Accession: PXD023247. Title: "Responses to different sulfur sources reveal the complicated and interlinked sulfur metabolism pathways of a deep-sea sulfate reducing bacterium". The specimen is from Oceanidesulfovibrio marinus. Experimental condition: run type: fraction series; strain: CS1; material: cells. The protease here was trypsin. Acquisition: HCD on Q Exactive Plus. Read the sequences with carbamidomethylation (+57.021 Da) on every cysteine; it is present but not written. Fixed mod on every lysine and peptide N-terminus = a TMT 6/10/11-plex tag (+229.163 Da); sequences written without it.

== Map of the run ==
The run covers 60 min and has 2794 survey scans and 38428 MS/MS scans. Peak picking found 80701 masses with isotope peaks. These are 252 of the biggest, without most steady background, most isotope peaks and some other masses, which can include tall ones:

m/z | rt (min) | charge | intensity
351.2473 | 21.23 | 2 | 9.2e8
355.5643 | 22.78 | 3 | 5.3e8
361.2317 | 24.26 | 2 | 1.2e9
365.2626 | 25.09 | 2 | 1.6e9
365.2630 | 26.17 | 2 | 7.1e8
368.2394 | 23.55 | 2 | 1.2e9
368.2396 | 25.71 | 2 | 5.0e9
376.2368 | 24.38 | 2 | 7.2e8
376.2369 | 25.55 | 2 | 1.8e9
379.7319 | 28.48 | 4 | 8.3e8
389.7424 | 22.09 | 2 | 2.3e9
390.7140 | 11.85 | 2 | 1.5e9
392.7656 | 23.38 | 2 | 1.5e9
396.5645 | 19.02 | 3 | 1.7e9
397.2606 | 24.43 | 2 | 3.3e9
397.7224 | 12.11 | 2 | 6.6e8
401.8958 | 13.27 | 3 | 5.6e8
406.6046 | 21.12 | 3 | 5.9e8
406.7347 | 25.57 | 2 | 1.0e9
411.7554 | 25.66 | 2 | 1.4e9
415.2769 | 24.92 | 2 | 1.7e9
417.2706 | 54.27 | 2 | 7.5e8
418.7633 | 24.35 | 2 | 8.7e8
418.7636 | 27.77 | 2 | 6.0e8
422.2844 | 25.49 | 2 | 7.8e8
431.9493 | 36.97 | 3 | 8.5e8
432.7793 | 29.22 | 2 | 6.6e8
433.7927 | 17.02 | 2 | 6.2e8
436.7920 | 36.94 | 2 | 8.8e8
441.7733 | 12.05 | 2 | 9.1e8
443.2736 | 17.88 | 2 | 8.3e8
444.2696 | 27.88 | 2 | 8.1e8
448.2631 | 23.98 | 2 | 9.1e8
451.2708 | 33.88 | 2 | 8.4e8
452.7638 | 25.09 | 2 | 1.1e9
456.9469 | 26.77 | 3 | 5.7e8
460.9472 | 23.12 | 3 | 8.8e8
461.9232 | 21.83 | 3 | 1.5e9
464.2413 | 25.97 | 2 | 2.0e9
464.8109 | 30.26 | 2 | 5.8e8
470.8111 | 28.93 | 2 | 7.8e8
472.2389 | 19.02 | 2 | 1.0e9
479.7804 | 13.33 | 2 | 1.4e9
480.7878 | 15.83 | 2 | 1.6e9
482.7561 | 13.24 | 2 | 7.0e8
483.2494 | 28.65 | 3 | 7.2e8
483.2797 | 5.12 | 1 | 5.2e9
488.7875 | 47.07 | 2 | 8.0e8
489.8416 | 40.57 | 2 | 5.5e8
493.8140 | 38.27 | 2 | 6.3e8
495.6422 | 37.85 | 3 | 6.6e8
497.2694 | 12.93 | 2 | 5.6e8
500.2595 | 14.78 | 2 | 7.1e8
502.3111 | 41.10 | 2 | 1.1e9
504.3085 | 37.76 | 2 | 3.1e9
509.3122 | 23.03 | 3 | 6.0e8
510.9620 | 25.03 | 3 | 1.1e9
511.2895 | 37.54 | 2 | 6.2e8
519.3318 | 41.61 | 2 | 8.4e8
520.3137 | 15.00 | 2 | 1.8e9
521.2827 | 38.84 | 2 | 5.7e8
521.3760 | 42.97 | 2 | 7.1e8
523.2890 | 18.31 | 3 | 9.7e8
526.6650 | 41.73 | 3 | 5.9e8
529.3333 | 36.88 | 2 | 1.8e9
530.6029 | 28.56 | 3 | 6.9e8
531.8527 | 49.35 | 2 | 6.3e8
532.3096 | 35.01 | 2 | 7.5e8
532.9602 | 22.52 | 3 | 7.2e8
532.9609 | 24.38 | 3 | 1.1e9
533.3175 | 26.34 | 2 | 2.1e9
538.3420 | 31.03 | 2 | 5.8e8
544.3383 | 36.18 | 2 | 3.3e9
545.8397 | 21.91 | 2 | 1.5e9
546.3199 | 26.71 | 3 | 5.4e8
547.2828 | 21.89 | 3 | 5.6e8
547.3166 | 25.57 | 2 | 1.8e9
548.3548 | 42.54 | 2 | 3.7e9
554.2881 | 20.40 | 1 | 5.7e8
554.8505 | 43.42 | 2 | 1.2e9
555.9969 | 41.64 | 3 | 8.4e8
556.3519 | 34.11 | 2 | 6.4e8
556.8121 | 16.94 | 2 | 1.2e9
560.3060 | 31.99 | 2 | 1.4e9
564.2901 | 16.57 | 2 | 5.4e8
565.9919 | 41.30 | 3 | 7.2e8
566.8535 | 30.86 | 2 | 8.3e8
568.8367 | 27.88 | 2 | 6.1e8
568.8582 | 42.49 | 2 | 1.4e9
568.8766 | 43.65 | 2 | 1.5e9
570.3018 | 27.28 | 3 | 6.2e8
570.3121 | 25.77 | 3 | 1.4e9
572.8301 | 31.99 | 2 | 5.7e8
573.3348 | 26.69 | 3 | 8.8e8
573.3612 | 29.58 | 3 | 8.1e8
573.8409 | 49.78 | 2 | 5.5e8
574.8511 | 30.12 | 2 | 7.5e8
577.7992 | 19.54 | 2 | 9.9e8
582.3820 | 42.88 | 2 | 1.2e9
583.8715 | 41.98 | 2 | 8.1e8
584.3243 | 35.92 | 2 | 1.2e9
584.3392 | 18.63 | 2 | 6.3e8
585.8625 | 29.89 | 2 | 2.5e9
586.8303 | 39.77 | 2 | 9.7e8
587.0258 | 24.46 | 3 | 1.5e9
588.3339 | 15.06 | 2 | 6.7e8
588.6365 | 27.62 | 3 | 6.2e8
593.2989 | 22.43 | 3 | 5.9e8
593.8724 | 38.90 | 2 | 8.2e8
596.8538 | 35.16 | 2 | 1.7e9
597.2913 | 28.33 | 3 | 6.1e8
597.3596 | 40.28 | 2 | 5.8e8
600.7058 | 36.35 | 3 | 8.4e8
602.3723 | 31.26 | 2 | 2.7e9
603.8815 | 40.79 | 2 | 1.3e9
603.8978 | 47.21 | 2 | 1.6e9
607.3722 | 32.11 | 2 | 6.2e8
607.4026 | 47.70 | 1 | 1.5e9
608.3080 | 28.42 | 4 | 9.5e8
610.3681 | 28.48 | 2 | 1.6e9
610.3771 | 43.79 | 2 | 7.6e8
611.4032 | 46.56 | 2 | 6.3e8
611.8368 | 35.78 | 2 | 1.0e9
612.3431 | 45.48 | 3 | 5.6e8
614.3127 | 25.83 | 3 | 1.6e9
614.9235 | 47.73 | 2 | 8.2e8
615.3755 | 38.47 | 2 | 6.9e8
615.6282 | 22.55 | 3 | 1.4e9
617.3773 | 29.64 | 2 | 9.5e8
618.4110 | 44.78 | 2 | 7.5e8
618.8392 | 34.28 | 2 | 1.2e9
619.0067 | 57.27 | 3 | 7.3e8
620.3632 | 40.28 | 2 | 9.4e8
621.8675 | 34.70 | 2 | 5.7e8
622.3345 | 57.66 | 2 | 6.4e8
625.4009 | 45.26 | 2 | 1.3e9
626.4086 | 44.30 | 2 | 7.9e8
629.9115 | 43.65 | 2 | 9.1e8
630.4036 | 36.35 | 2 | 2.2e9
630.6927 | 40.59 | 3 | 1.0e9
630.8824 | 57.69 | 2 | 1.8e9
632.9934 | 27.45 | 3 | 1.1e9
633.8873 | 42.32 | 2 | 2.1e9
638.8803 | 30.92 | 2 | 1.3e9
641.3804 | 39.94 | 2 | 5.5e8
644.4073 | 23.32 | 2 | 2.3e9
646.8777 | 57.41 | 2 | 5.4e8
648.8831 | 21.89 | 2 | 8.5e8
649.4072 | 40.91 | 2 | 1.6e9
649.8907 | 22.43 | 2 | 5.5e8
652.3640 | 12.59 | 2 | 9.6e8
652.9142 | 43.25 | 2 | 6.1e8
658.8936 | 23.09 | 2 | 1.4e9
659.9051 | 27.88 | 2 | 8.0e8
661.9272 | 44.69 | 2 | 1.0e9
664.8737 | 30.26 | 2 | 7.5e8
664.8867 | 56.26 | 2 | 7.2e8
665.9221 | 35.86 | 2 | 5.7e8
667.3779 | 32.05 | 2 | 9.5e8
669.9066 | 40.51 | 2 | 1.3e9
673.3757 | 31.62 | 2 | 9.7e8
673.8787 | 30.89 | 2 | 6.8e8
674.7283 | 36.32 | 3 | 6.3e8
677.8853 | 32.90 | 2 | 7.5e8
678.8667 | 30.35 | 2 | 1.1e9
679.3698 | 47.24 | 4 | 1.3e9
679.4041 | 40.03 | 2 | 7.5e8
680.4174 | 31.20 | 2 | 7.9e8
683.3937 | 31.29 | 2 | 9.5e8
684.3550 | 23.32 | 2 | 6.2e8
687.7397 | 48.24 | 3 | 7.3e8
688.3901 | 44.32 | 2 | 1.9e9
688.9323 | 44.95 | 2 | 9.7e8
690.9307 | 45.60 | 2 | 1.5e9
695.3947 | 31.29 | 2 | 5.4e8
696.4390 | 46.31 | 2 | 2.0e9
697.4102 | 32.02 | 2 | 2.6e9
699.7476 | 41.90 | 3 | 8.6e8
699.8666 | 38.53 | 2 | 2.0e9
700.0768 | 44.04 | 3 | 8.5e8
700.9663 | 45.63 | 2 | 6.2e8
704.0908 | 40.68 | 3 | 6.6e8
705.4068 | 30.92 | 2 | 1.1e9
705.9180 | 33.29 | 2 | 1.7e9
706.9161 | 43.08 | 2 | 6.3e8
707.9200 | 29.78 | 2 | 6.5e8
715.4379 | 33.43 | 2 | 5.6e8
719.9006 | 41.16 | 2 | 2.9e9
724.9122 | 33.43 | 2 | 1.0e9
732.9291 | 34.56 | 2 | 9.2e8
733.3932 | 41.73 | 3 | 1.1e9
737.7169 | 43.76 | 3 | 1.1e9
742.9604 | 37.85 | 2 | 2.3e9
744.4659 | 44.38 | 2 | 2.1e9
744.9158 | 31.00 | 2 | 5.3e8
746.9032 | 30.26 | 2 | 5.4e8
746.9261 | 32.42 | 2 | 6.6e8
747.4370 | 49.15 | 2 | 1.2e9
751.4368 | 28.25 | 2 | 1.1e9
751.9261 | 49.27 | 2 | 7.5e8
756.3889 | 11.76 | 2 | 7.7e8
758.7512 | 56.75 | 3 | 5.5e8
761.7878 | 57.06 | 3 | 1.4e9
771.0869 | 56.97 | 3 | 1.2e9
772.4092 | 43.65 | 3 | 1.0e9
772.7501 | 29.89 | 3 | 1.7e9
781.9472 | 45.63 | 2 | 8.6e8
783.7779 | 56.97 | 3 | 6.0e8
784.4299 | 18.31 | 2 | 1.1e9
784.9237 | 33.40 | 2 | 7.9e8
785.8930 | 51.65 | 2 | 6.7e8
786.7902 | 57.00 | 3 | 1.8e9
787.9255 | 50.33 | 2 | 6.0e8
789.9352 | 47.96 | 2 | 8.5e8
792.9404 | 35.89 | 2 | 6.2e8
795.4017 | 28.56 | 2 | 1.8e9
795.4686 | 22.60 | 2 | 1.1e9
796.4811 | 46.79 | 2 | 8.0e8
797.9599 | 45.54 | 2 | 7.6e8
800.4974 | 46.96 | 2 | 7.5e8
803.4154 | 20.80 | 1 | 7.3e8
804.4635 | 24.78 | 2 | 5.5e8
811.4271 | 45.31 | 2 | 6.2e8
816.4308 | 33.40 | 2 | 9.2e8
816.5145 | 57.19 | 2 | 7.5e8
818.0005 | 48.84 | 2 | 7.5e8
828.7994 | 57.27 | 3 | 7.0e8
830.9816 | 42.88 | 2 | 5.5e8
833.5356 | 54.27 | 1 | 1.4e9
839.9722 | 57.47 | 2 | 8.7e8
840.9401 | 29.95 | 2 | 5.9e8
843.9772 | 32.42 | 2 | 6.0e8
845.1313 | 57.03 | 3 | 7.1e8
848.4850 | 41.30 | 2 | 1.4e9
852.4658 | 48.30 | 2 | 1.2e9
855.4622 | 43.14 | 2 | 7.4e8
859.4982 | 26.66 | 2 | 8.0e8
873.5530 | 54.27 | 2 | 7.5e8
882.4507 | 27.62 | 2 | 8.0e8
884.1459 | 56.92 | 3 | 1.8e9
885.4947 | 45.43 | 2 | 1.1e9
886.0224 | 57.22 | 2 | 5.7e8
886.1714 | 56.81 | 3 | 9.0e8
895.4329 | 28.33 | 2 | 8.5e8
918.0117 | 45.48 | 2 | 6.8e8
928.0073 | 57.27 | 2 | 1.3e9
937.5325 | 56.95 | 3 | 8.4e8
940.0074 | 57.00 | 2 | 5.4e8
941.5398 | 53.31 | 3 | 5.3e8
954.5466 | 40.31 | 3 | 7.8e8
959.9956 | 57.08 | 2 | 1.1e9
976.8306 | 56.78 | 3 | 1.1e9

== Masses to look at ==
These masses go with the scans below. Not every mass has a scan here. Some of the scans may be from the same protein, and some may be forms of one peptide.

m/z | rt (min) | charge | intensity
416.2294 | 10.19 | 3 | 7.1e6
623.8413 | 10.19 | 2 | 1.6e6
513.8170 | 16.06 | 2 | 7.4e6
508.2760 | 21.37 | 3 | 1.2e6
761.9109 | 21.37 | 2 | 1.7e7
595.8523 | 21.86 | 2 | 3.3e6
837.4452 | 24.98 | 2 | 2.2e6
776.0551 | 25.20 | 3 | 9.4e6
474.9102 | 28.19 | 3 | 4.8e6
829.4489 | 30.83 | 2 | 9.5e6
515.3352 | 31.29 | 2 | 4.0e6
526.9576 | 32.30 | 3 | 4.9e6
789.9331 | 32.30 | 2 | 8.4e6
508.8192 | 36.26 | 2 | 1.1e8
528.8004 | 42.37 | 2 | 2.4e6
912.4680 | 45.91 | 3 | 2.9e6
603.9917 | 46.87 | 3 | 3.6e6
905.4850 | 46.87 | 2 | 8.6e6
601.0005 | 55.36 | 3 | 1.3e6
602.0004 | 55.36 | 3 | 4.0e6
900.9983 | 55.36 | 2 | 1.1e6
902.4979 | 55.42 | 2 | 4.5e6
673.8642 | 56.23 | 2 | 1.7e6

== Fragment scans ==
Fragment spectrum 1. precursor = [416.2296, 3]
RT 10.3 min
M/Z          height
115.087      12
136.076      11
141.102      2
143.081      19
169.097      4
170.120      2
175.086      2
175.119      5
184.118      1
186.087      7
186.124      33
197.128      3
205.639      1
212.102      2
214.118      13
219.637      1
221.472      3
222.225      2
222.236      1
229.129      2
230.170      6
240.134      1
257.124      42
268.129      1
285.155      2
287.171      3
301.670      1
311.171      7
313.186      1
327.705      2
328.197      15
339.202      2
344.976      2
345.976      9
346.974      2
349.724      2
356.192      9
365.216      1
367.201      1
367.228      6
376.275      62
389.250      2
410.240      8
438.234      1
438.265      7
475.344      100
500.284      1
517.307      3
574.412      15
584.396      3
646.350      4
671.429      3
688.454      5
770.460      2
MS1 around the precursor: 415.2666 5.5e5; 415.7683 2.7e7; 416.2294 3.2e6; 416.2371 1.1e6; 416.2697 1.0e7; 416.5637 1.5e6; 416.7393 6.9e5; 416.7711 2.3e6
Call: HAYEQTLR (very strong, 99%)
Protein: Glycosyltransferase family 2 protein (E8L03_13945, A0ABX6NI99)
Peak identities:
| m/z | ion |
|---|---|
| 175.119 | y1+ |
| 389.250 | y3+ |
| 517.307 | y4+ |
| 646.350 | y5+ |
| 367.228 | b1+ |
| 184.118 | b1++ |
| 438.265 | b2+ |
| 219.637 | b2++ |
| 186.124 | y3-H2O++ |
| 500.284 | y4-NH3+ |
| 136.076 | immonium Y |
| 230.170 | tag ion |

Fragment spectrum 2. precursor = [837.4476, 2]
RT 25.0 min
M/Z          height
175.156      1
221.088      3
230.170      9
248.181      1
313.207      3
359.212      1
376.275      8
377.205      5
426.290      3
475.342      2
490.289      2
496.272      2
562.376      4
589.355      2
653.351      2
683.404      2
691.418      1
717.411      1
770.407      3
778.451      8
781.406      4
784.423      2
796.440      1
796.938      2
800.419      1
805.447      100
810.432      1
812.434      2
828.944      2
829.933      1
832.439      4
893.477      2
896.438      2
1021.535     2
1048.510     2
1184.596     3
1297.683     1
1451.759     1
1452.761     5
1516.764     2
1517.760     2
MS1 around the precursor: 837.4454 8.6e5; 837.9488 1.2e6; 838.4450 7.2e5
Call: M[+15.9949]LYQDSESVK (very strong, 99%)
Protein: HAMP domain-containing protein (E8L03_12590, A0ABX6NGG2)
Peak identities:
| m/z | ion |
|---|---|
| 376.275 | y1+ |
| 475.342 | y2+ |
| 562.376 | y3+ |
| 691.418 | y4+ |
| 778.451 | y5+ |
| 893.477 | y6+ |
| 1021.535 | y7+ |
| 1184.596 | y8+ |
| 1297.683 | y9+ |
| 377.205 | b1+ |
| 490.289 | b2+ |
| 653.351 | b3+ |
| 781.406 | b4+ |
| 896.438 | b5+ |
| 426.290 | b2-CH4SO+ |
| 589.355 | b3-CH4SO+ |
| 717.411 | b4-CH4SO+ |
| 832.439 | b5-CH4SO+ |
| 1048.510 | b7-CH4SO+ |
| 805.447 | parent-CH4SO++ |
| 230.170 | tag ion |

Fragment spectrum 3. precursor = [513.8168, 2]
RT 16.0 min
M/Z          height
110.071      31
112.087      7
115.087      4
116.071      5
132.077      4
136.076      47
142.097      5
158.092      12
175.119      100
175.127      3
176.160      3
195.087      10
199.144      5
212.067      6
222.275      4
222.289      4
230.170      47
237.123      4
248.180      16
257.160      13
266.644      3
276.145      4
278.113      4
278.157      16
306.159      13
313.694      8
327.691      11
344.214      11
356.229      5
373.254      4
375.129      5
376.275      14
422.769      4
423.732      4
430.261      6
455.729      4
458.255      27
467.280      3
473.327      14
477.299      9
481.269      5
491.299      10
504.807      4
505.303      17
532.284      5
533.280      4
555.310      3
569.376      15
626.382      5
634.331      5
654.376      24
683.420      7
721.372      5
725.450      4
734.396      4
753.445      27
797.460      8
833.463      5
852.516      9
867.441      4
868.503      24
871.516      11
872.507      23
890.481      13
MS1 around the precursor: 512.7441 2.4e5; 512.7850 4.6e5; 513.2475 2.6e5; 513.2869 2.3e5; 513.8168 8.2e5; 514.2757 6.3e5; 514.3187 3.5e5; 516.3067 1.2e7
Call: NNPVVVR (very strong, 99%)
Protein: DUF3987 domain-containing protein (E8L03_11420, A0ABX6NFW2)
Peak identities:
| m/z | ion |
|---|---|
| 175.119 | y1+ |
| 373.254 | y3+ |
| 569.376 | y5+ |
| 683.420 | y6+ |
| 344.214 | b1+ |
| 458.255 | b2+ |
| 555.310 | b3+ |
| 654.376 | b4+ |
| 753.445 | b5+ |
| 852.516 | b6+ |
| 158.092 | y1-NH3+ |
| 257.160 | y2-NH3+ |
| 356.229 | y3-NH3+ |
| 430.261 | a2+ |
| 626.382 | a4+ |
| 725.450 | a5+ |
| 504.807 | parent-H2O++ |
| 505.303 | parent-NH3++ |
| 112.087 | immonium R-NH3 |
| 230.170 | tag ion |

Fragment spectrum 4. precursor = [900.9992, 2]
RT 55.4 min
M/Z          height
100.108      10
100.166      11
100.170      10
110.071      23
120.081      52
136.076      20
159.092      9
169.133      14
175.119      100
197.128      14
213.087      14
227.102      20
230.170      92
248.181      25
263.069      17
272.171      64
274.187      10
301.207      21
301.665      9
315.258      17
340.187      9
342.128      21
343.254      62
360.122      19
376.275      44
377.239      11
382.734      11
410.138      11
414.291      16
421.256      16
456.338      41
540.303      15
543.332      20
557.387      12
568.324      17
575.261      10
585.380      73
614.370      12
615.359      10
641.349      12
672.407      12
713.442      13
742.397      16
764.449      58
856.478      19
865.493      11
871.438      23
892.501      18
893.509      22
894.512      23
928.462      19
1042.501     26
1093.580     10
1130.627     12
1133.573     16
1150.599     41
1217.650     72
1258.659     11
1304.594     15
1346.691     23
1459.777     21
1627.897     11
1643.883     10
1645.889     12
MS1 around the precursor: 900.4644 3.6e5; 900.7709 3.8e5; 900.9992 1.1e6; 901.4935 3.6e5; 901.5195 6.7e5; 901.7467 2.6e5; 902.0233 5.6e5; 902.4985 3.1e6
Call: ALEAVAECLGGVLNR (very strong, 99%)
Protein: Response regulatory domain-containing protein (DQK91_21285, A0A6P1ZEE5)
Peak identities:
| m/z | ion |
|---|---|
| 175.119 | y1+ |
| 615.359 | y6+ |
| 1258.659 | y12+ |
| 301.207 | b1+ |
| 414.291 | b2+ |
| 543.332 | b3+ |
| 614.370 | b4+ |
| 713.442 | b5+ |
| 871.438 | y8-NH3+ |
| 230.170 | tag ion |
Apparently also in the isolation window: LLEPYGVEVLGLDR (2+), giving b2+ 456.338, b3+ 585.380, y6+ 672.407, b8+ 1130.627, y11+ 1217.650, y12+ 1346.691, y13+ 1459.777

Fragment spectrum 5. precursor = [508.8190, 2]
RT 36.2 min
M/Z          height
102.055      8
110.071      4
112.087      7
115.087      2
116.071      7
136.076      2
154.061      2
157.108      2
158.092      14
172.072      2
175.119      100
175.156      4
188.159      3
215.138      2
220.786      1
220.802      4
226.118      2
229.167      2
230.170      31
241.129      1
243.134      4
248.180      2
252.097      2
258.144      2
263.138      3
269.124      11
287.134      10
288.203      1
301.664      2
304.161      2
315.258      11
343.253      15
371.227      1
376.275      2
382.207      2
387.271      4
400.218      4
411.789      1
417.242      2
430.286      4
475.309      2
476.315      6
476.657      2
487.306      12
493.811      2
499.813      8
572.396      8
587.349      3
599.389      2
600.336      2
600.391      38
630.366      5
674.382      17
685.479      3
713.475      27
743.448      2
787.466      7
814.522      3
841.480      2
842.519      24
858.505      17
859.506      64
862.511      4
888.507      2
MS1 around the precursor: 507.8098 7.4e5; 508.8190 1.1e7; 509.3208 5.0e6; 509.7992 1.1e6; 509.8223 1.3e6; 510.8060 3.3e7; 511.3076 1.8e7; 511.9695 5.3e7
Call: LSGLLER (very strong, 99%)
Protein: HAMP domain-containing protein (E8L03_12590, A0ABX6NGG2)
Peak identities:
| m/z | ion |
|---|---|
| 175.119 | y1+ |
| 304.161 | y2+ |
| 417.242 | y3+ |
| 587.349 | y5+ |
| 674.382 | y6+ |
| 343.253 | b1+ |
| 430.286 | b2+ |
| 487.306 | b3+ |
| 600.391 | b4+ |
| 713.475 | b5+ |
| 842.519 | b6+ |
| 157.108 | y1-H2O+ |
| 158.092 | y1-NH3+ |
| 287.134 | y2-NH3+ |
| 400.218 | y3-NH3+ |
| 315.258 | a1+ |
| 572.396 | a4+ |
| 685.479 | a5+ |
| 814.522 | a6+ |
| 499.813 | parent-H2O++ |
| 215.138 | LE-CO internal |
| 243.134 | LE internal |
| 258.144 | SGL internal |
| 371.227 | SGLL internal |
| 102.055 | immonium E |
| 112.087 | immonium R-NH3 |
| 230.170 | tag ion |

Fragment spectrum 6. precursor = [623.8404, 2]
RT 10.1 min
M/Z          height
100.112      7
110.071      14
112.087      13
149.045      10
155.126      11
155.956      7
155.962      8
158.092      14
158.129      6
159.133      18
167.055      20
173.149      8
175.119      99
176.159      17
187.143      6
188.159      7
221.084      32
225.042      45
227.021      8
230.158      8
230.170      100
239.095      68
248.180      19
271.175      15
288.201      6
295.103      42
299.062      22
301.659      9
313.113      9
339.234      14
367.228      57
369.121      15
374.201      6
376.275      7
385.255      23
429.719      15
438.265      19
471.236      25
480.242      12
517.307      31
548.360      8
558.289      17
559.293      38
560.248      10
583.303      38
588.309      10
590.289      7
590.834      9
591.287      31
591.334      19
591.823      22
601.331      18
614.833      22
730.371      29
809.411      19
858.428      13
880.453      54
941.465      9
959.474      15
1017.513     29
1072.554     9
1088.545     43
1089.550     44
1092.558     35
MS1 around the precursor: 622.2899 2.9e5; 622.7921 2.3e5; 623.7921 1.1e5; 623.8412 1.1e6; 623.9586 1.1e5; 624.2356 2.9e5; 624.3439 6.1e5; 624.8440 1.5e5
Same neutral mass as scan 1, in a different charge state and at about the same time. Recurring here: that scan's b1+, b2+, y1+ and y4+.
Call: HAYEQTLR (very strong, 99%)
Protein: Glycosyltransferase family 2 protein (E8L03_13945, A0ABX6NI99)
Peak identities:
| m/z | ion |
|---|---|
| 175.119 | y1+ |
| 288.201 | y2+ |
| 517.307 | y4+ |
| 809.411 | y6+ |
| 880.453 | y7+ |
| 367.228 | b1+ |
| 438.265 | b2+ |
| 601.331 | b3+ |
| 730.371 | b4+ |
| 858.428 | b5+ |
| 429.719 | b5++ |
| 959.474 | b6+ |
| 480.242 | b6++ |
| 1072.554 | b7+ |
| 158.092 | y1-NH3+ |
| 271.175 | y2-NH3+ |
| 941.465 | b6-H2O+ |
| 471.236 | b6-H2O++ |
| 339.234 | a1+ |
| 614.833 | parent-H2O++ |
| 110.071 | immonium H |
| 112.087 | immonium R-NH3 |
| 230.170 | tag ion |

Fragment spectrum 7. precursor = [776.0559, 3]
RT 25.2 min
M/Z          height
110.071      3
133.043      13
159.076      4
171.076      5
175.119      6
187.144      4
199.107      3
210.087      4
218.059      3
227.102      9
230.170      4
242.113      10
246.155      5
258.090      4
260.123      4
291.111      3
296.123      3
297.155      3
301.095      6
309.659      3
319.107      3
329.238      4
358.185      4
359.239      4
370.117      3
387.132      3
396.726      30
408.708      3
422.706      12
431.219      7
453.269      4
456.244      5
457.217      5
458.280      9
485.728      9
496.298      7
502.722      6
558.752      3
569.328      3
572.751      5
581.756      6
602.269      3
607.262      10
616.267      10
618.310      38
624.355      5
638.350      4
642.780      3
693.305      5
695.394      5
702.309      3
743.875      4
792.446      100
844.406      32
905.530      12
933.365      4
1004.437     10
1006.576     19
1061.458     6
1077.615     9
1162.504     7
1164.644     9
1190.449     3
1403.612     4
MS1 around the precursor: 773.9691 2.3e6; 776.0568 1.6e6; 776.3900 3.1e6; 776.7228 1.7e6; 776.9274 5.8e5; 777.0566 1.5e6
Call: VECPECGTSATLPAQHLAR (very strong, 99%)
Protein: PilZ domain-containing protein (E8L03_20450, A0ABX6NKJ8)
Peak identities:
| m/z | ion |
|---|---|
| 175.119 | y1+ |
| 246.155 | y2+ |
| 359.239 | y3+ |
| 496.298 | y4+ |
| 624.355 | y5+ |
| 695.394 | y6+ |
| 792.446 | y7+ |
| 396.726 | y7++ |
| 905.530 | y8+ |
| 453.269 | y8++ |
| 1006.576 | y9+ |
| 1077.615 | y10+ |
| 1164.644 | y11+ |
| 329.238 | b1+ |
| 458.280 | b2+ |
| 618.310 | b3+ |
| 844.406 | b5+ |
| 1004.437 | b6+ |
| 1061.458 | b7+ |
| 1162.504 | b8+ |
| 1403.612 | b11-H2O+ |
| 159.076 | GT internal |
| 199.107 | PE-CO internal |
| 218.059 | CG internal |
| 227.102 | PE internal |
| 242.113 | TSA-H2O internal |
| 258.090 | CP internal |
| 260.123 | TSA internal |
| 297.155 | PAQ internal |
| 301.095 | CGT-H2O internal |
| 319.107 | CGT internal |
| 387.132 | ECP internal |
| 110.071 | immonium H |
| 133.043 | immonium C(cam) |
| 230.170 | tag ion |

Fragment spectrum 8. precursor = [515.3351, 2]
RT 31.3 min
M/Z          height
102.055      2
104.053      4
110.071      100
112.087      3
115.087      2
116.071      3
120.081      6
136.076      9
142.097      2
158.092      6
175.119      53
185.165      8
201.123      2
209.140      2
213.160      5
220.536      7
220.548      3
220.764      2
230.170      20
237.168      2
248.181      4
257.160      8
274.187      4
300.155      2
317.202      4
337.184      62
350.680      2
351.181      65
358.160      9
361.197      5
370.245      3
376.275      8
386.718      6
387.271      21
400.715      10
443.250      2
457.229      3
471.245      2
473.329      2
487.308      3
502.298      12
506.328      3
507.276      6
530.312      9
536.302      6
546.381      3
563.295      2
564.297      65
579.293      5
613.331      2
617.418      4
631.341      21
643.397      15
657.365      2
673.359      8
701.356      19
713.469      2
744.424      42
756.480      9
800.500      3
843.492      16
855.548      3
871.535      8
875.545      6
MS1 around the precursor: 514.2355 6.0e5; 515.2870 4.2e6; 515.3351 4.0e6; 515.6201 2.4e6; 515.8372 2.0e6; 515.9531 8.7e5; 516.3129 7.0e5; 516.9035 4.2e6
Call: SVNLLVR (weak, 60%)
Peak identities:
| m/z | ion |
|---|---|
| 175.119 | y1+ |
| 274.187 | y2+ |
| 387.271 | y3+ |
| 713.469 | y6+ |
| 317.202 | b1+ |
| 530.312 | b3+ |
| 643.397 | b4+ |
| 756.480 | b5+ |
| 855.548 | b6+ |
| 158.092 | y1-NH3+ |
| 257.160 | y2-NH3+ |
| 370.245 | y3-NH3+ |
| 506.328 | parent-H2O++ |
| 112.087 | immonium R-NH3 |
| 230.170 | tag ion |

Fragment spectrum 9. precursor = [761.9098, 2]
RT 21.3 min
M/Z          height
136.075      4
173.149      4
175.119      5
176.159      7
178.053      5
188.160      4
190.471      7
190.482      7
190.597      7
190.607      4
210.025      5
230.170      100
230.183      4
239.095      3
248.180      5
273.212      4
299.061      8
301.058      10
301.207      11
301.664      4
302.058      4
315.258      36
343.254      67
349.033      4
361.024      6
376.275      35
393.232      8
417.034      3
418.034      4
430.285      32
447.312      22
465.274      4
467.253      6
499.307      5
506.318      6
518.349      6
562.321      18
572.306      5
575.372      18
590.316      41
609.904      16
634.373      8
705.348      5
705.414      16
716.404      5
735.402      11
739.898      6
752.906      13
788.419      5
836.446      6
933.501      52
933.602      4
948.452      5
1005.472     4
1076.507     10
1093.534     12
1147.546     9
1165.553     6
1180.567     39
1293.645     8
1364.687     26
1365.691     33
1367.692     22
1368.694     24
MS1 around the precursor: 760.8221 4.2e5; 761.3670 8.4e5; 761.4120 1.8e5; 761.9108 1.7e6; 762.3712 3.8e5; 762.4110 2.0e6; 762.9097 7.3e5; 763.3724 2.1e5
Call: ISCPTCGAAK (very strong, 99%)
Protein: PilZ domain-containing protein (E8L03_20450, A0ABX6NKJ8)
Peak identities:
| m/z | ion |
|---|---|
| 376.275 | y1+ |
| 447.312 | y2+ |
| 518.349 | y3+ |
| 575.372 | y4+ |
| 735.402 | y5+ |
| 836.446 | y6+ |
| 933.501 | y7+ |
| 467.253 | y7++ |
| 1093.534 | y8+ |
| 1180.567 | y9+ |
| 343.254 | b1+ |
| 430.285 | b2+ |
| 590.316 | b3+ |
| 788.419 | b5+ |
| 948.452 | b6+ |
| 1005.472 | b7+ |
| 1076.507 | b8+ |
| 1147.546 | b9+ |
| 572.306 | b3-H2O+ |
| 315.258 | a1+ |
| 562.321 | a3+ |
| 752.906 | parent-H2O++ |
| 230.170 | tag ion |

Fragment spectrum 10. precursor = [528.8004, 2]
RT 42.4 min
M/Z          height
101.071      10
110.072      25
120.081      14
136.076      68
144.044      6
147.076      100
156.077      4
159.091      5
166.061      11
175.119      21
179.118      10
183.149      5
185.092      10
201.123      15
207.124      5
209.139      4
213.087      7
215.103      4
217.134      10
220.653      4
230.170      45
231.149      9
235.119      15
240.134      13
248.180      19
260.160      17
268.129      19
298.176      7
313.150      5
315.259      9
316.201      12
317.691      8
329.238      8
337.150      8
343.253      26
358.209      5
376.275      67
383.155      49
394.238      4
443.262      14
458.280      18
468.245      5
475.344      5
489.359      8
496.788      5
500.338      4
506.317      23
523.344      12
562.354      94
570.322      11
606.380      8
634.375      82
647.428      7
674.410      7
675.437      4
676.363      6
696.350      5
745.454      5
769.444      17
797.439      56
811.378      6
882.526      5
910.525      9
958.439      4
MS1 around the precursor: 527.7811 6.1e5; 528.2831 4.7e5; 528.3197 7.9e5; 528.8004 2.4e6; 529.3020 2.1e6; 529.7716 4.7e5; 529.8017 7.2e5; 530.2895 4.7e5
Call: no confident match

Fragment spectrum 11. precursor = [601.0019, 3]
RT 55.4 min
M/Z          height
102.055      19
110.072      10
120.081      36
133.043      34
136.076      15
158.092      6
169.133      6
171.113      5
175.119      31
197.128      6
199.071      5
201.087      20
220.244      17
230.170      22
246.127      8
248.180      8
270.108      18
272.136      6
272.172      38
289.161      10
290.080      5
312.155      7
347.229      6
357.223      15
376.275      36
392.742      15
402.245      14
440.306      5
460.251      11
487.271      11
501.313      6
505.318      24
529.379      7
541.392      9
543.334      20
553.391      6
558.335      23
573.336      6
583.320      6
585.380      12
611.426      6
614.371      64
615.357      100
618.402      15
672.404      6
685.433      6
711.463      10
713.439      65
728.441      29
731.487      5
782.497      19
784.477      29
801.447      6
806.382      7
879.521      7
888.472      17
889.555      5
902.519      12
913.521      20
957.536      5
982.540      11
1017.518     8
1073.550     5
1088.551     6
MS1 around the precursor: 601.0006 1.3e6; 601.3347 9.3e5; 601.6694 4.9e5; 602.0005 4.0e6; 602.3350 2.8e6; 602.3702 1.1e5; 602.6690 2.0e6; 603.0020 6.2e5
The same neutral mass as scan 4, in a different charge state and at about the same time. Shared peaks include scan 4's b3+, b4+, b5+, y1+ and y6+.
Call: ALEAVAECLGGVLNR (very strong, 99%)
Protein: Response regulatory domain-containing protein (DQK91_21285, A0A6P1ZEE5)
Peak identities:
| m/z | ion |
|---|---|
| 175.119 | y1+ |
| 289.161 | y2+ |
| 402.245 | y3+ |
| 501.313 | y4+ |
| 558.335 | y5+ |
| 615.357 | y6+ |
| 728.441 | y7+ |
| 888.472 | y8+ |
| 1017.518 | y9+ |
| 1088.551 | y10+ |
| 543.334 | b3+ |
| 614.371 | b4+ |
| 713.439 | b5+ |
| 784.477 | b6+ |
| 913.521 | b7+ |
| 1073.550 | b8+ |
| 158.092 | y1-NH3+ |
| 272.136 | y2-NH3+ |
| 171.113 | AV internal |
| 201.087 | EA internal |
| 290.080 | EC internal |
| 102.055 | immonium E |
| 133.043 | immonium C(cam) |
| 230.170 | tag ion |

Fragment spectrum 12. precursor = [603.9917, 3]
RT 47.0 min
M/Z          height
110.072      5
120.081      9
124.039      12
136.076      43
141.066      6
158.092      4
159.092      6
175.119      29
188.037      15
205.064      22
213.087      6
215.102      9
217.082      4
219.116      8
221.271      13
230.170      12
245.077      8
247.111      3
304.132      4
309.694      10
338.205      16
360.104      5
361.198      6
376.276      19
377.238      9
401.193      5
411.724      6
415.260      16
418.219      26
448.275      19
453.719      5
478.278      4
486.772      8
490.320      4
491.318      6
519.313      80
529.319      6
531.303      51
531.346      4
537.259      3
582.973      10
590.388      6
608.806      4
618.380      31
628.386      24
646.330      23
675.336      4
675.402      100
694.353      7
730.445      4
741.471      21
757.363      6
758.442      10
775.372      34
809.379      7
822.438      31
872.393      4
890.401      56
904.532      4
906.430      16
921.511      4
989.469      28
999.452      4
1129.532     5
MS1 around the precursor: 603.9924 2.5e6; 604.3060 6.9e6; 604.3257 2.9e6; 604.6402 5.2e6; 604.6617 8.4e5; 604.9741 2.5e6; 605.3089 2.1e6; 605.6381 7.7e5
Call: ELGVLYPDESFGVR (very strong, 99%)
Protein: Leucine-binding protein domain-containing protein (E8L03_14930, A0ABX6NIV5)
Peak identities:
| m/z | ion |
|---|---|
| 175.119 | y1+ |
| 478.278 | y4+ |
| 694.353 | y6+ |
| 809.379 | y7+ |
| 906.430 | y8+ |
| 453.719 | y8++ |
| 529.319 | b3+ |
| 628.386 | b4+ |
| 741.471 | b5+ |
| 904.532 | b6+ |
| 158.092 | y1-NH3+ |
| 120.081 | immonium F |
| 136.076 | immonium Y |
| 230.170 | tag ion |

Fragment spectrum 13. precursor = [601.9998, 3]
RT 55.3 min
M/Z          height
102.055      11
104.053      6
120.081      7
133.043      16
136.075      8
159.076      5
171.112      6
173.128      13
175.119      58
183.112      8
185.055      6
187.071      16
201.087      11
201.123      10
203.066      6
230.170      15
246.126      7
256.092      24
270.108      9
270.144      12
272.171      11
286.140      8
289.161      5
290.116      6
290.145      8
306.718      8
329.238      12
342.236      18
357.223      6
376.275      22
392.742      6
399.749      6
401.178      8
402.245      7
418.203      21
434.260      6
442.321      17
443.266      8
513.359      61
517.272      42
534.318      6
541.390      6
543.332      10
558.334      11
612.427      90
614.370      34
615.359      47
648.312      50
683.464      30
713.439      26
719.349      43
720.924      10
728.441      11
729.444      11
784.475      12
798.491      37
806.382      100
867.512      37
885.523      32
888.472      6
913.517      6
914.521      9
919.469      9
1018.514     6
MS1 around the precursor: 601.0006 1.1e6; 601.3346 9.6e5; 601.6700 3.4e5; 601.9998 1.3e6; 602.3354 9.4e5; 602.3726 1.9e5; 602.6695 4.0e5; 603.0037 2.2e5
Call: ALEAVAECLGGVLNR selected as M+3 (strong, 90%)
Protein: Response regulatory domain-containing protein (DQK91_21285, A0A6P1ZEE5)
Peak identities:
| m/z | ion |
|---|---|
| 175.119 | y1+ |
| 289.161 | y2+ |
| 402.245 | y3+ |
| 558.334 | y5+ |
| 615.359 | y6+ |
| 728.441 | y7+ |
| 888.472 | y8+ |
| 543.332 | b3+ |
| 614.370 | b4+ |
| 713.439 | b5+ |
| 784.475 | b6+ |
| 913.517 | b7+ |
| 102.055 | immonium E |
| 133.043 | immonium C(cam) |
| 230.170 | tag ion |
| 729.444 | y7+ iso1 |
| 914.521 | b7+ iso1 |
Apparently also in the isolation window: VLAVADSLSAMVQDR (3+), giving y2+ 290.145, y3+ 418.203, b2+ 442.321, b3+ 513.359, y4+ 517.272, b4+ 612.427, y5+ 648.312, b5+ 683.464, y6+ 719.349, b6+ 798.491, y7+ 806.382, b7+ 885.523, y8+ 919.469

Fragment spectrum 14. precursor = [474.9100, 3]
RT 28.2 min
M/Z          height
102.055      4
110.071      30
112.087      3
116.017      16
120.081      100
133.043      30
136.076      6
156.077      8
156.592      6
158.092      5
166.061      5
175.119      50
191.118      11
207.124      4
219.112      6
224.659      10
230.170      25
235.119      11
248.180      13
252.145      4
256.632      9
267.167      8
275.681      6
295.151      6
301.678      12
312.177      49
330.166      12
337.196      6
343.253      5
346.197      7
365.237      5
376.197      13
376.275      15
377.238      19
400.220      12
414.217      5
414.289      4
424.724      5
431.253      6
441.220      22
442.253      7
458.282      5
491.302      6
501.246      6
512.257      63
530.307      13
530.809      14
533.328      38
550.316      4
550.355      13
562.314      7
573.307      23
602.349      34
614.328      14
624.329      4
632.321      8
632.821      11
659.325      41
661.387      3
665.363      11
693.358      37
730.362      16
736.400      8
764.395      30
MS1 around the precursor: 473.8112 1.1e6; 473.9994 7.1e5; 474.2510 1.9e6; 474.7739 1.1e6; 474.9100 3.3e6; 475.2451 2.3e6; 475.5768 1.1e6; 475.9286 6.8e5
Call: FVGCAFAEHR (very strong, 99%)
Protein: PilZ domain-containing protein (E8L03_20450, A0ABX6NKJ8)
Peak identities:
| m/z | ion |
|---|---|
| 175.119 | y1+ |
| 312.177 | y2+ |
| 156.592 | y2++ |
| 441.220 | y3+ |
| 512.257 | y4+ |
| 256.632 | y4++ |
| 659.325 | y5+ |
| 330.166 | y5++ |
| 730.362 | y6+ |
| 377.238 | b1+ |
| 533.328 | b3+ |
| 693.358 | b4+ |
| 764.395 | b5+ |
| 158.092 | y1-NH3+ |
| 295.151 | y2-NH3+ |
| 665.363 | a4+ |
| 736.400 | a5+ |
| 191.118 | AF-CO internal |
| 219.112 | AF internal |
| 102.055 | immonium E |
| 110.071 | immonium H |
| 112.087 | immonium R-NH3 |
| 120.081 | immonium F |
| 133.043 | immonium C(cam) |
| 230.170 | tag ion |

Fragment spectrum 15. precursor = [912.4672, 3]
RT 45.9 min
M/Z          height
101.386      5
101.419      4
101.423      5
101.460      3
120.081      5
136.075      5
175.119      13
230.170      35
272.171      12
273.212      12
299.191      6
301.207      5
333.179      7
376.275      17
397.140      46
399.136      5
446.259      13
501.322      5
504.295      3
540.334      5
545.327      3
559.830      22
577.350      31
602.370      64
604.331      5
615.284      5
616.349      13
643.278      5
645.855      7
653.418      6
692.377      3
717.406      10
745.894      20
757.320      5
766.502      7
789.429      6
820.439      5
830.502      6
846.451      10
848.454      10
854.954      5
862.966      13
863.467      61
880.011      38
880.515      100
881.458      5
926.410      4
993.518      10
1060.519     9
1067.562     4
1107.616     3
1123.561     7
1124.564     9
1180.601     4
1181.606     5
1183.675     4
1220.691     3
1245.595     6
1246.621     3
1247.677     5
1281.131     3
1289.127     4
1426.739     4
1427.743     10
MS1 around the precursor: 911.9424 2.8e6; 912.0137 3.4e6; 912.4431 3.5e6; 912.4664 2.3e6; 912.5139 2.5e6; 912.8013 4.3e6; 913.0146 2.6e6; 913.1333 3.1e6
Call: ASLDGFYFDAEGDKQEMVVR (strong, 90%)
Protein: PilZ domain-containing protein (E8L03_20450, A0ABX6NKJ8)
Peak identities:
| m/z | ion |
|---|---|
| 175.119 | y1+ |
| 504.295 | y4+ |
| 559.830 | y7++ |
| 645.855 | y9++ |
| 745.894 | y11++ |
| 1060.519 | y16++ |
| 301.207 | b1+ |
| 501.322 | b3+ |
| 616.349 | b4+ |
| 820.439 | b6+ |
| 1245.595 | b9+ |
| 1281.131 | b19++ |
| 273.212 | a1+ |
| 120.081 | immonium F |
| 136.075 | immonium Y |
| 230.170 | tag ion |

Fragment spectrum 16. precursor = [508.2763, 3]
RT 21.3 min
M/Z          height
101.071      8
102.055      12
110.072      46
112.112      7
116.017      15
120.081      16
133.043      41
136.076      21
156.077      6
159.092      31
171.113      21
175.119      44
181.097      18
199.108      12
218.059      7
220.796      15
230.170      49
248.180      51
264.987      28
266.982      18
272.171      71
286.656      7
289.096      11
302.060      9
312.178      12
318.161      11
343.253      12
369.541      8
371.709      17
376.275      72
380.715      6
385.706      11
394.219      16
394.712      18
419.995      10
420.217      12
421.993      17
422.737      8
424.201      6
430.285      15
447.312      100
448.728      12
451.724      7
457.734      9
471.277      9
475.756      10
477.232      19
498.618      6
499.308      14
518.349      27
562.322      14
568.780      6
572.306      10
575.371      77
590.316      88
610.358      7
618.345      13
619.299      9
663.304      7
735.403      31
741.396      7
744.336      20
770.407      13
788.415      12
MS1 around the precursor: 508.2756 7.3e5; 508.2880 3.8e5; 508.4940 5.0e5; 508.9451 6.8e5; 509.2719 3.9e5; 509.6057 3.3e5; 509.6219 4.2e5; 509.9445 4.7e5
The same neutral mass as scan 9, at another charge and at about the same time. Shared peaks include that scan's b2+, b3+, b5+, y1+, y2+, y3+, y4+ and y5+.
Call: ISCPTCGAAK (very strong, 99%)
Protein: PilZ domain-containing protein (E8L03_20450, A0ABX6NKJ8)
Peak identities:
| m/z | ion |
|---|---|
| 376.275 | y1+ |
| 447.312 | y2+ |
| 518.349 | y3+ |
| 575.371 | y4+ |
| 735.403 | y5+ |
| 343.253 | b1+ |
| 430.285 | b2+ |
| 590.316 | b3+ |
| 788.415 | b5+ |
| 572.306 | b3-H2O+ |
| 770.407 | b5-H2O+ |
| 562.322 | a3+ |
| 289.096 | CGA internal |
| 133.043 | immonium C(cam) |
| 230.170 | tag ion |

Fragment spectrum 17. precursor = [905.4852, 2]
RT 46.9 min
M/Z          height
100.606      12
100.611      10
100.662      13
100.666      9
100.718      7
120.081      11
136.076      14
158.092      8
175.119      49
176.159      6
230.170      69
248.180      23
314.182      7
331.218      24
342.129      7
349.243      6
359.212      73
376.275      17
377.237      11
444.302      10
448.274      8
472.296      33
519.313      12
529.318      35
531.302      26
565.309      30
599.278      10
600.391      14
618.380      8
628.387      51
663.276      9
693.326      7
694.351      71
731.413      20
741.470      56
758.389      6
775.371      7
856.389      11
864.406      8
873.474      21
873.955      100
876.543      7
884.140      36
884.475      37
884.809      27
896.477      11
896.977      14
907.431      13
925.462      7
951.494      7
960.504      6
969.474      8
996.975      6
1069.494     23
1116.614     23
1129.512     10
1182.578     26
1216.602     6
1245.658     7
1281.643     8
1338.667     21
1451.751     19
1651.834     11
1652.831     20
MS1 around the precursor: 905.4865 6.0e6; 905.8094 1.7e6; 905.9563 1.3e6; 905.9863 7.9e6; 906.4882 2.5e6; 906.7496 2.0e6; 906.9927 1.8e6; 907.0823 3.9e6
The same neutral mass as scan 12, at another charge and at about the same time. Recurring here: scan 12's b3+, b4+, b5+, y1+ and y6+.
Call: ELGVLYPDESFGVR (very strong, 99%)
Protein: Leucine-binding protein domain-containing protein (E8L03_14930, A0ABX6NIV5)
Peak identities:
| m/z | ion |
|---|---|
| 175.119 | y1+ |
| 565.309 | y5+ |
| 694.351 | y6+ |
| 1069.494 | y9+ |
| 1182.578 | y10+ |
| 1281.643 | y11+ |
| 1338.667 | y12+ |
| 1451.751 | y13+ |
| 359.212 | b1+ |
| 472.296 | b2+ |
| 529.318 | b3+ |
| 628.387 | b4+ |
| 741.470 | b5+ |
| 1116.614 | b8+ |
| 1245.658 | b9+ |
| 158.092 | y1-NH3+ |
| 314.182 | y3-NH3+ |
| 331.218 | a1+ |
| 444.302 | a2+ |
| 600.391 | a4+ |
| 896.477 | parent-H2O++ |
| 896.977 | parent-NH3++ |
| 342.129 | PDE internal |
| 120.081 | immonium F |
| 136.076 | immonium Y |
| 230.170 | tag ion |
Apparently also in the isolation window: FAAVGM[+15.9949]VDEDLGWR (2+), giving b2+ 448.274, b3+ 519.313, y4+ 531.302, b4+ 618.380, y6+ 775.371

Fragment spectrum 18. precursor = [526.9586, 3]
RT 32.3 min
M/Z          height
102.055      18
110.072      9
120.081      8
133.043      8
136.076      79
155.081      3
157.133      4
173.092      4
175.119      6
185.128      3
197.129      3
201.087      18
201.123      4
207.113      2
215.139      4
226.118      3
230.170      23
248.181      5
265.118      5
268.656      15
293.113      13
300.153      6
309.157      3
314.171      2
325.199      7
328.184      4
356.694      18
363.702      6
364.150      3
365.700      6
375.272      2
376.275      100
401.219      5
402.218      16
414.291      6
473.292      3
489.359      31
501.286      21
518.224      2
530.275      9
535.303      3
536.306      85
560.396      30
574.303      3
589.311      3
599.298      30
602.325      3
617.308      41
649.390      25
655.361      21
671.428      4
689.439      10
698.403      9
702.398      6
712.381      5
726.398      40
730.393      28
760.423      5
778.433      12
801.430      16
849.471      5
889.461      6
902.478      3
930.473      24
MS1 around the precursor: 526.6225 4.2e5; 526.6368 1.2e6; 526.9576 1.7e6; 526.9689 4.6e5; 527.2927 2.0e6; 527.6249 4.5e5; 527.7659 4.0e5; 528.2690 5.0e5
Call: GDGASLAELCK (very strong, 99%)
Protein: Xylulose kinase (xylB, A0ABX6NFZ9)
Peak identities:
| m/z | ion |
|---|---|
| 376.275 | y1+ |
| 536.306 | y2+ |
| 268.656 | y2++ |
| 649.390 | y3+ |
| 325.199 | y3++ |
| 778.433 | y4+ |
| 849.471 | y5+ |
| 402.218 | b2+ |
| 530.275 | b4+ |
| 617.308 | b5+ |
| 730.393 | b6+ |
| 801.430 | b7+ |
| 930.473 | b8+ |
| 760.423 | y4-H2O+ |
| 599.298 | b5-H2O+ |
| 712.381 | b6-H2O+ |
| 589.311 | a5+ |
| 702.398 | a6+ |
| 902.478 | a8+ |
| 157.133 | LA-CO internal |
| 173.092 | AE-CO internal |
| 185.128 | LA internal |
| 201.087 | AE internal |
| 201.123 | SL internal |
| 314.171 | LAE internal |
| 102.055 | immonium E |
| 133.043 | immonium C(cam) |
| 230.170 | tag ion |

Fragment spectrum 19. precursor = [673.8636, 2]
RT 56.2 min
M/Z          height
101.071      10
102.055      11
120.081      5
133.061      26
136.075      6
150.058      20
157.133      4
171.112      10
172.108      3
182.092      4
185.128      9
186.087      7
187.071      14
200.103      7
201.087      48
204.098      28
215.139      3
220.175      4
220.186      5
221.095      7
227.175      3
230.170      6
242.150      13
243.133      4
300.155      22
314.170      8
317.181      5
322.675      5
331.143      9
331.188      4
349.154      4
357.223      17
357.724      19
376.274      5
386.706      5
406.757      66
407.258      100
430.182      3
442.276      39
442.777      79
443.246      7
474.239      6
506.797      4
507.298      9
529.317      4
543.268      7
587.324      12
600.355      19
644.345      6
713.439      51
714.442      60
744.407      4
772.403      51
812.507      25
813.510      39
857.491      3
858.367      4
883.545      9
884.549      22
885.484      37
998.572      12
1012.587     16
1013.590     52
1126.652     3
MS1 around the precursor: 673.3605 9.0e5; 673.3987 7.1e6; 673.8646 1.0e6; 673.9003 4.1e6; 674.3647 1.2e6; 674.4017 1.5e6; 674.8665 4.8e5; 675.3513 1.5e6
Call: DEIGQLLQAM (strong, 90%)
Protein: HAMP domain-containing protein (E8L03_12590, A0ABX6NGG2)
Peak identities:
| m/z | ion |
|---|---|
| 150.058 | y1+ |
| 221.095 | y2+ |
| 349.154 | y3+ |
| 474.239 | b2+ |
| 587.324 | b3+ |
| 644.345 | b4+ |
| 772.403 | b5+ |
| 885.484 | b6+ |
| 998.572 | b7+ |
| 331.143 | y3-H2O+ |
| 744.407 | a5+ |
| 857.491 | a6+ |
| 101.071 | immonium Q |
| 102.055 | immonium E |
| 230.170 | tag ion |

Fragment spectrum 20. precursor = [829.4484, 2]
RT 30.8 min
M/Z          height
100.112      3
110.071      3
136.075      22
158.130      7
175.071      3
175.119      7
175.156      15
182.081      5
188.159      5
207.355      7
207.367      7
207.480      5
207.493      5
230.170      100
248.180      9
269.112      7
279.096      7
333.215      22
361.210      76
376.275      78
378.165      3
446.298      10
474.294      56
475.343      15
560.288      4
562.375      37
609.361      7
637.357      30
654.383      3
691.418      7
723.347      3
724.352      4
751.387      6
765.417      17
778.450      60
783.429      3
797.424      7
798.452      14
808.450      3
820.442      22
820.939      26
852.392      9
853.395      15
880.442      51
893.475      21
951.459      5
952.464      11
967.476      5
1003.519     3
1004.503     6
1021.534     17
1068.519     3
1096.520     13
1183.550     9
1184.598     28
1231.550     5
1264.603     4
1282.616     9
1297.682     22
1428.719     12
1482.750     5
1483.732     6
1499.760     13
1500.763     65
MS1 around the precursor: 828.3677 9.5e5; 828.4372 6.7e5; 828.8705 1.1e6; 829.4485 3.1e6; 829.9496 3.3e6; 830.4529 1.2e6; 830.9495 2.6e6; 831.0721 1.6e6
Compared with scan 2, this peptide measures about 16.00 Da lighter. Recurring here: scan 2's y2+, y3+, y4+, y5+, y6+, y7+, y8+ and y9+. Shifted by that mass: that scan's b1+ to 361.210, b2+ to 474.294, b3+ to 637.357, b4+ to 765.417, b5+ to 880.442.
Call: MLYQDSESVK (very strong, 99%)
Protein: HAMP domain-containing protein (E8L03_12590, A0ABX6NGG2)
Peak identities:
| m/z | ion |
|---|---|
| 376.275 | y1+ |
| 475.343 | y2+ |
| 562.375 | y3+ |
| 691.418 | y4+ |
| 778.450 | y5+ |
| 893.475 | y6+ |
| 1021.534 | y7+ |
| 1184.598 | y8+ |
| 1297.682 | y9+ |
| 361.210 | b1+ |
| 474.294 | b2+ |
| 637.357 | b3+ |
| 765.417 | b4+ |
| 880.442 | b5+ |
| 967.476 | b6+ |
| 1096.520 | b7+ |
| 1183.550 | b8+ |
| 1282.616 | b9+ |
| 1003.519 | y7-H2O+ |
| 1004.503 | y7-NH3+ |
| 1264.603 | b9-H2O+ |
| 333.215 | a1+ |
| 446.298 | a2+ |
| 609.361 | a3+ |
| 1068.519 | a7+ |
| 820.442 | parent-H2O++ |
| 820.939 | parent-NH3++ |
| 136.075 | immonium Y |
| 230.170 | tag ion |

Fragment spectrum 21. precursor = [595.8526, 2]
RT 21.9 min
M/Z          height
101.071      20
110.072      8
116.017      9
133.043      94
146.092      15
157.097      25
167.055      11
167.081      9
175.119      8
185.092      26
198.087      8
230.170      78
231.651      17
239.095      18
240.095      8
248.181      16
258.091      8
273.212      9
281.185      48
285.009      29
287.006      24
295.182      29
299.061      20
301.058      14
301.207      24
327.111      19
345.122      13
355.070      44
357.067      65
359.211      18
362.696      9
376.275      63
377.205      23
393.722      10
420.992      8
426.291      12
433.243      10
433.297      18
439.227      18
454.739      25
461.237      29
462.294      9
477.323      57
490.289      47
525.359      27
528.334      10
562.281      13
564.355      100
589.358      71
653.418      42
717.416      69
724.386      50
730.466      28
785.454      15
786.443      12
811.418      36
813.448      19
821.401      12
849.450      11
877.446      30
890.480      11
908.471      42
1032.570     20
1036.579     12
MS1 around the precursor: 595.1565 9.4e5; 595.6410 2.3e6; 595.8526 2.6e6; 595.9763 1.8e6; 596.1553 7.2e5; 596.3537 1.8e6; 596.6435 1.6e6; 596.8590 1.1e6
Call: ACPSLGK (strong, 90%)
Protein: Glycosyltransferase family 2 protein (E8L03_13945, A0ABX6NI99)
Peak identities:
| m/z | ion |
|---|---|
| 376.275 | y1+ |
| 433.297 | y2+ |
| 730.466 | y5+ |
| 301.207 | b1+ |
| 461.237 | b2+ |
| 273.212 | a1+ |
| 433.243 | a2+ |
| 133.043 | immonium C(cam) |
| 230.170 | tag ion |

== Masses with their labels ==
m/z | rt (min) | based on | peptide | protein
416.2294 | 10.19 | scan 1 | HAYEQTLR | Glycosyltransferase family 2 protein (A0ABX6NI99)
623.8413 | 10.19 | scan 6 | HAYEQTLR | Glycosyltransferase family 2 protein (A0ABX6NI99)
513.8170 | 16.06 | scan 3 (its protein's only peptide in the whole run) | NNPVVVR | DUF3987 domain-containing protein (A0ABX6NFW2) (rests on one peptide)
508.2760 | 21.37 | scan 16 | ISCPTCGAAK | PilZ domain-containing protein (A0ABX6NKJ8)
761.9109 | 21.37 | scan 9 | ISCPTCGAAK | PilZ domain-containing protein (A0ABX6NKJ8)
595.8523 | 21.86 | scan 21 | ACPSLGK | Glycosyltransferase family 2 protein (A0ABX6NI99)
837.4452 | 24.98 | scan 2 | M[+15.9949]LYQDSESVK | HAMP domain-containing protein (A0ABX6NGG2)
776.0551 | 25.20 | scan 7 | VECPECGTSATLPAQHLAR | PilZ domain-containing protein (A0ABX6NKJ8)
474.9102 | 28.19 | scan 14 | FVGCAFAEHR | PilZ domain-containing protein (A0ABX6NKJ8)
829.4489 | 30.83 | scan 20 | MLYQDSESVK | HAMP domain-containing protein (A0ABX6NGG2)
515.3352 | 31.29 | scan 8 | SVNLLVR (uncertain) | -
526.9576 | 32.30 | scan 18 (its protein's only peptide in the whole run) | GDGASLAELCK | xylB (rests on one peptide)
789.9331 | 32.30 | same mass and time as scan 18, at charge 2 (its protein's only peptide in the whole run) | GDGASLAELCK | xylB (rests on one peptide)
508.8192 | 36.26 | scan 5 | LSGLLER | HAMP domain-containing protein (A0ABX6NGG2)
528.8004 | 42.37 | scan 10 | unlabelled | -
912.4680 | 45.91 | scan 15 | ASLDGFYFDAEGDKQEMVVR | PilZ domain-containing protein (A0ABX6NKJ8)
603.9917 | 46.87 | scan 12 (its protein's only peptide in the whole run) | ELGVLYPDESFGVR | Leucine-binding protein domain-containing protein (A0ABX6NIV5) (rests on one peptide)
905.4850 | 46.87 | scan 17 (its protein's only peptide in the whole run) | ELGVLYPDESFGVR | Leucine-binding protein domain-containing protein (A0ABX6NIV5) (rests on one peptide)
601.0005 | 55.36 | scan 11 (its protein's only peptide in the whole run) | ALEAVAECLGGVLNR | Response regulatory domain-containing protein (A0A6P1ZEE5) (rests on one peptide)
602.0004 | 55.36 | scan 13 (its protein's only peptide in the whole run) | ALEAVAECLGGVLNR selected as M+3 | Response regulatory domain-containing protein (A0A6P1ZEE5) (rests on one peptide)
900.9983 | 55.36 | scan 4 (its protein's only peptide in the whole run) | ALEAVAECLGGVLNR | Response regulatory domain-containing protein (A0A6P1ZEE5) (rests on one peptide)
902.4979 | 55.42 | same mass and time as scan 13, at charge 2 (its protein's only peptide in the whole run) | ALEAVAECLGGVLNR selected as M+3 | Response regulatory domain-containing protein (A0A6P1ZEE5) (rests on one peptide)
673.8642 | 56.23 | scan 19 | DEIGQLLQAM | HAMP domain-containing protein (A0ABX6NGG2)

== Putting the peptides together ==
- Scans 1, 6 and 21: 2 peptides of Glycosyltransferase family 2 protein (E8L03_13945, A0ABX6NI99). These scans cover residues 115-121 and 398-405 of its 472 residues.
- Scans 2, 5, 19 and 20: 3 peptides of HAMP domain-containing protein (E8L03_12590, A0ABX6NGG2). These scans cover residues 64-73, 155-161 and 348-357 of its 704 residues.
- Scans 7, 9, 14, 15 and 16: 4 peptides of PilZ domain-containing protein (E8L03_20450, A0ABX6NKJ8). These scans cover residues 19-37, 103-112, 465-484 and 534-543 of its 555 residues.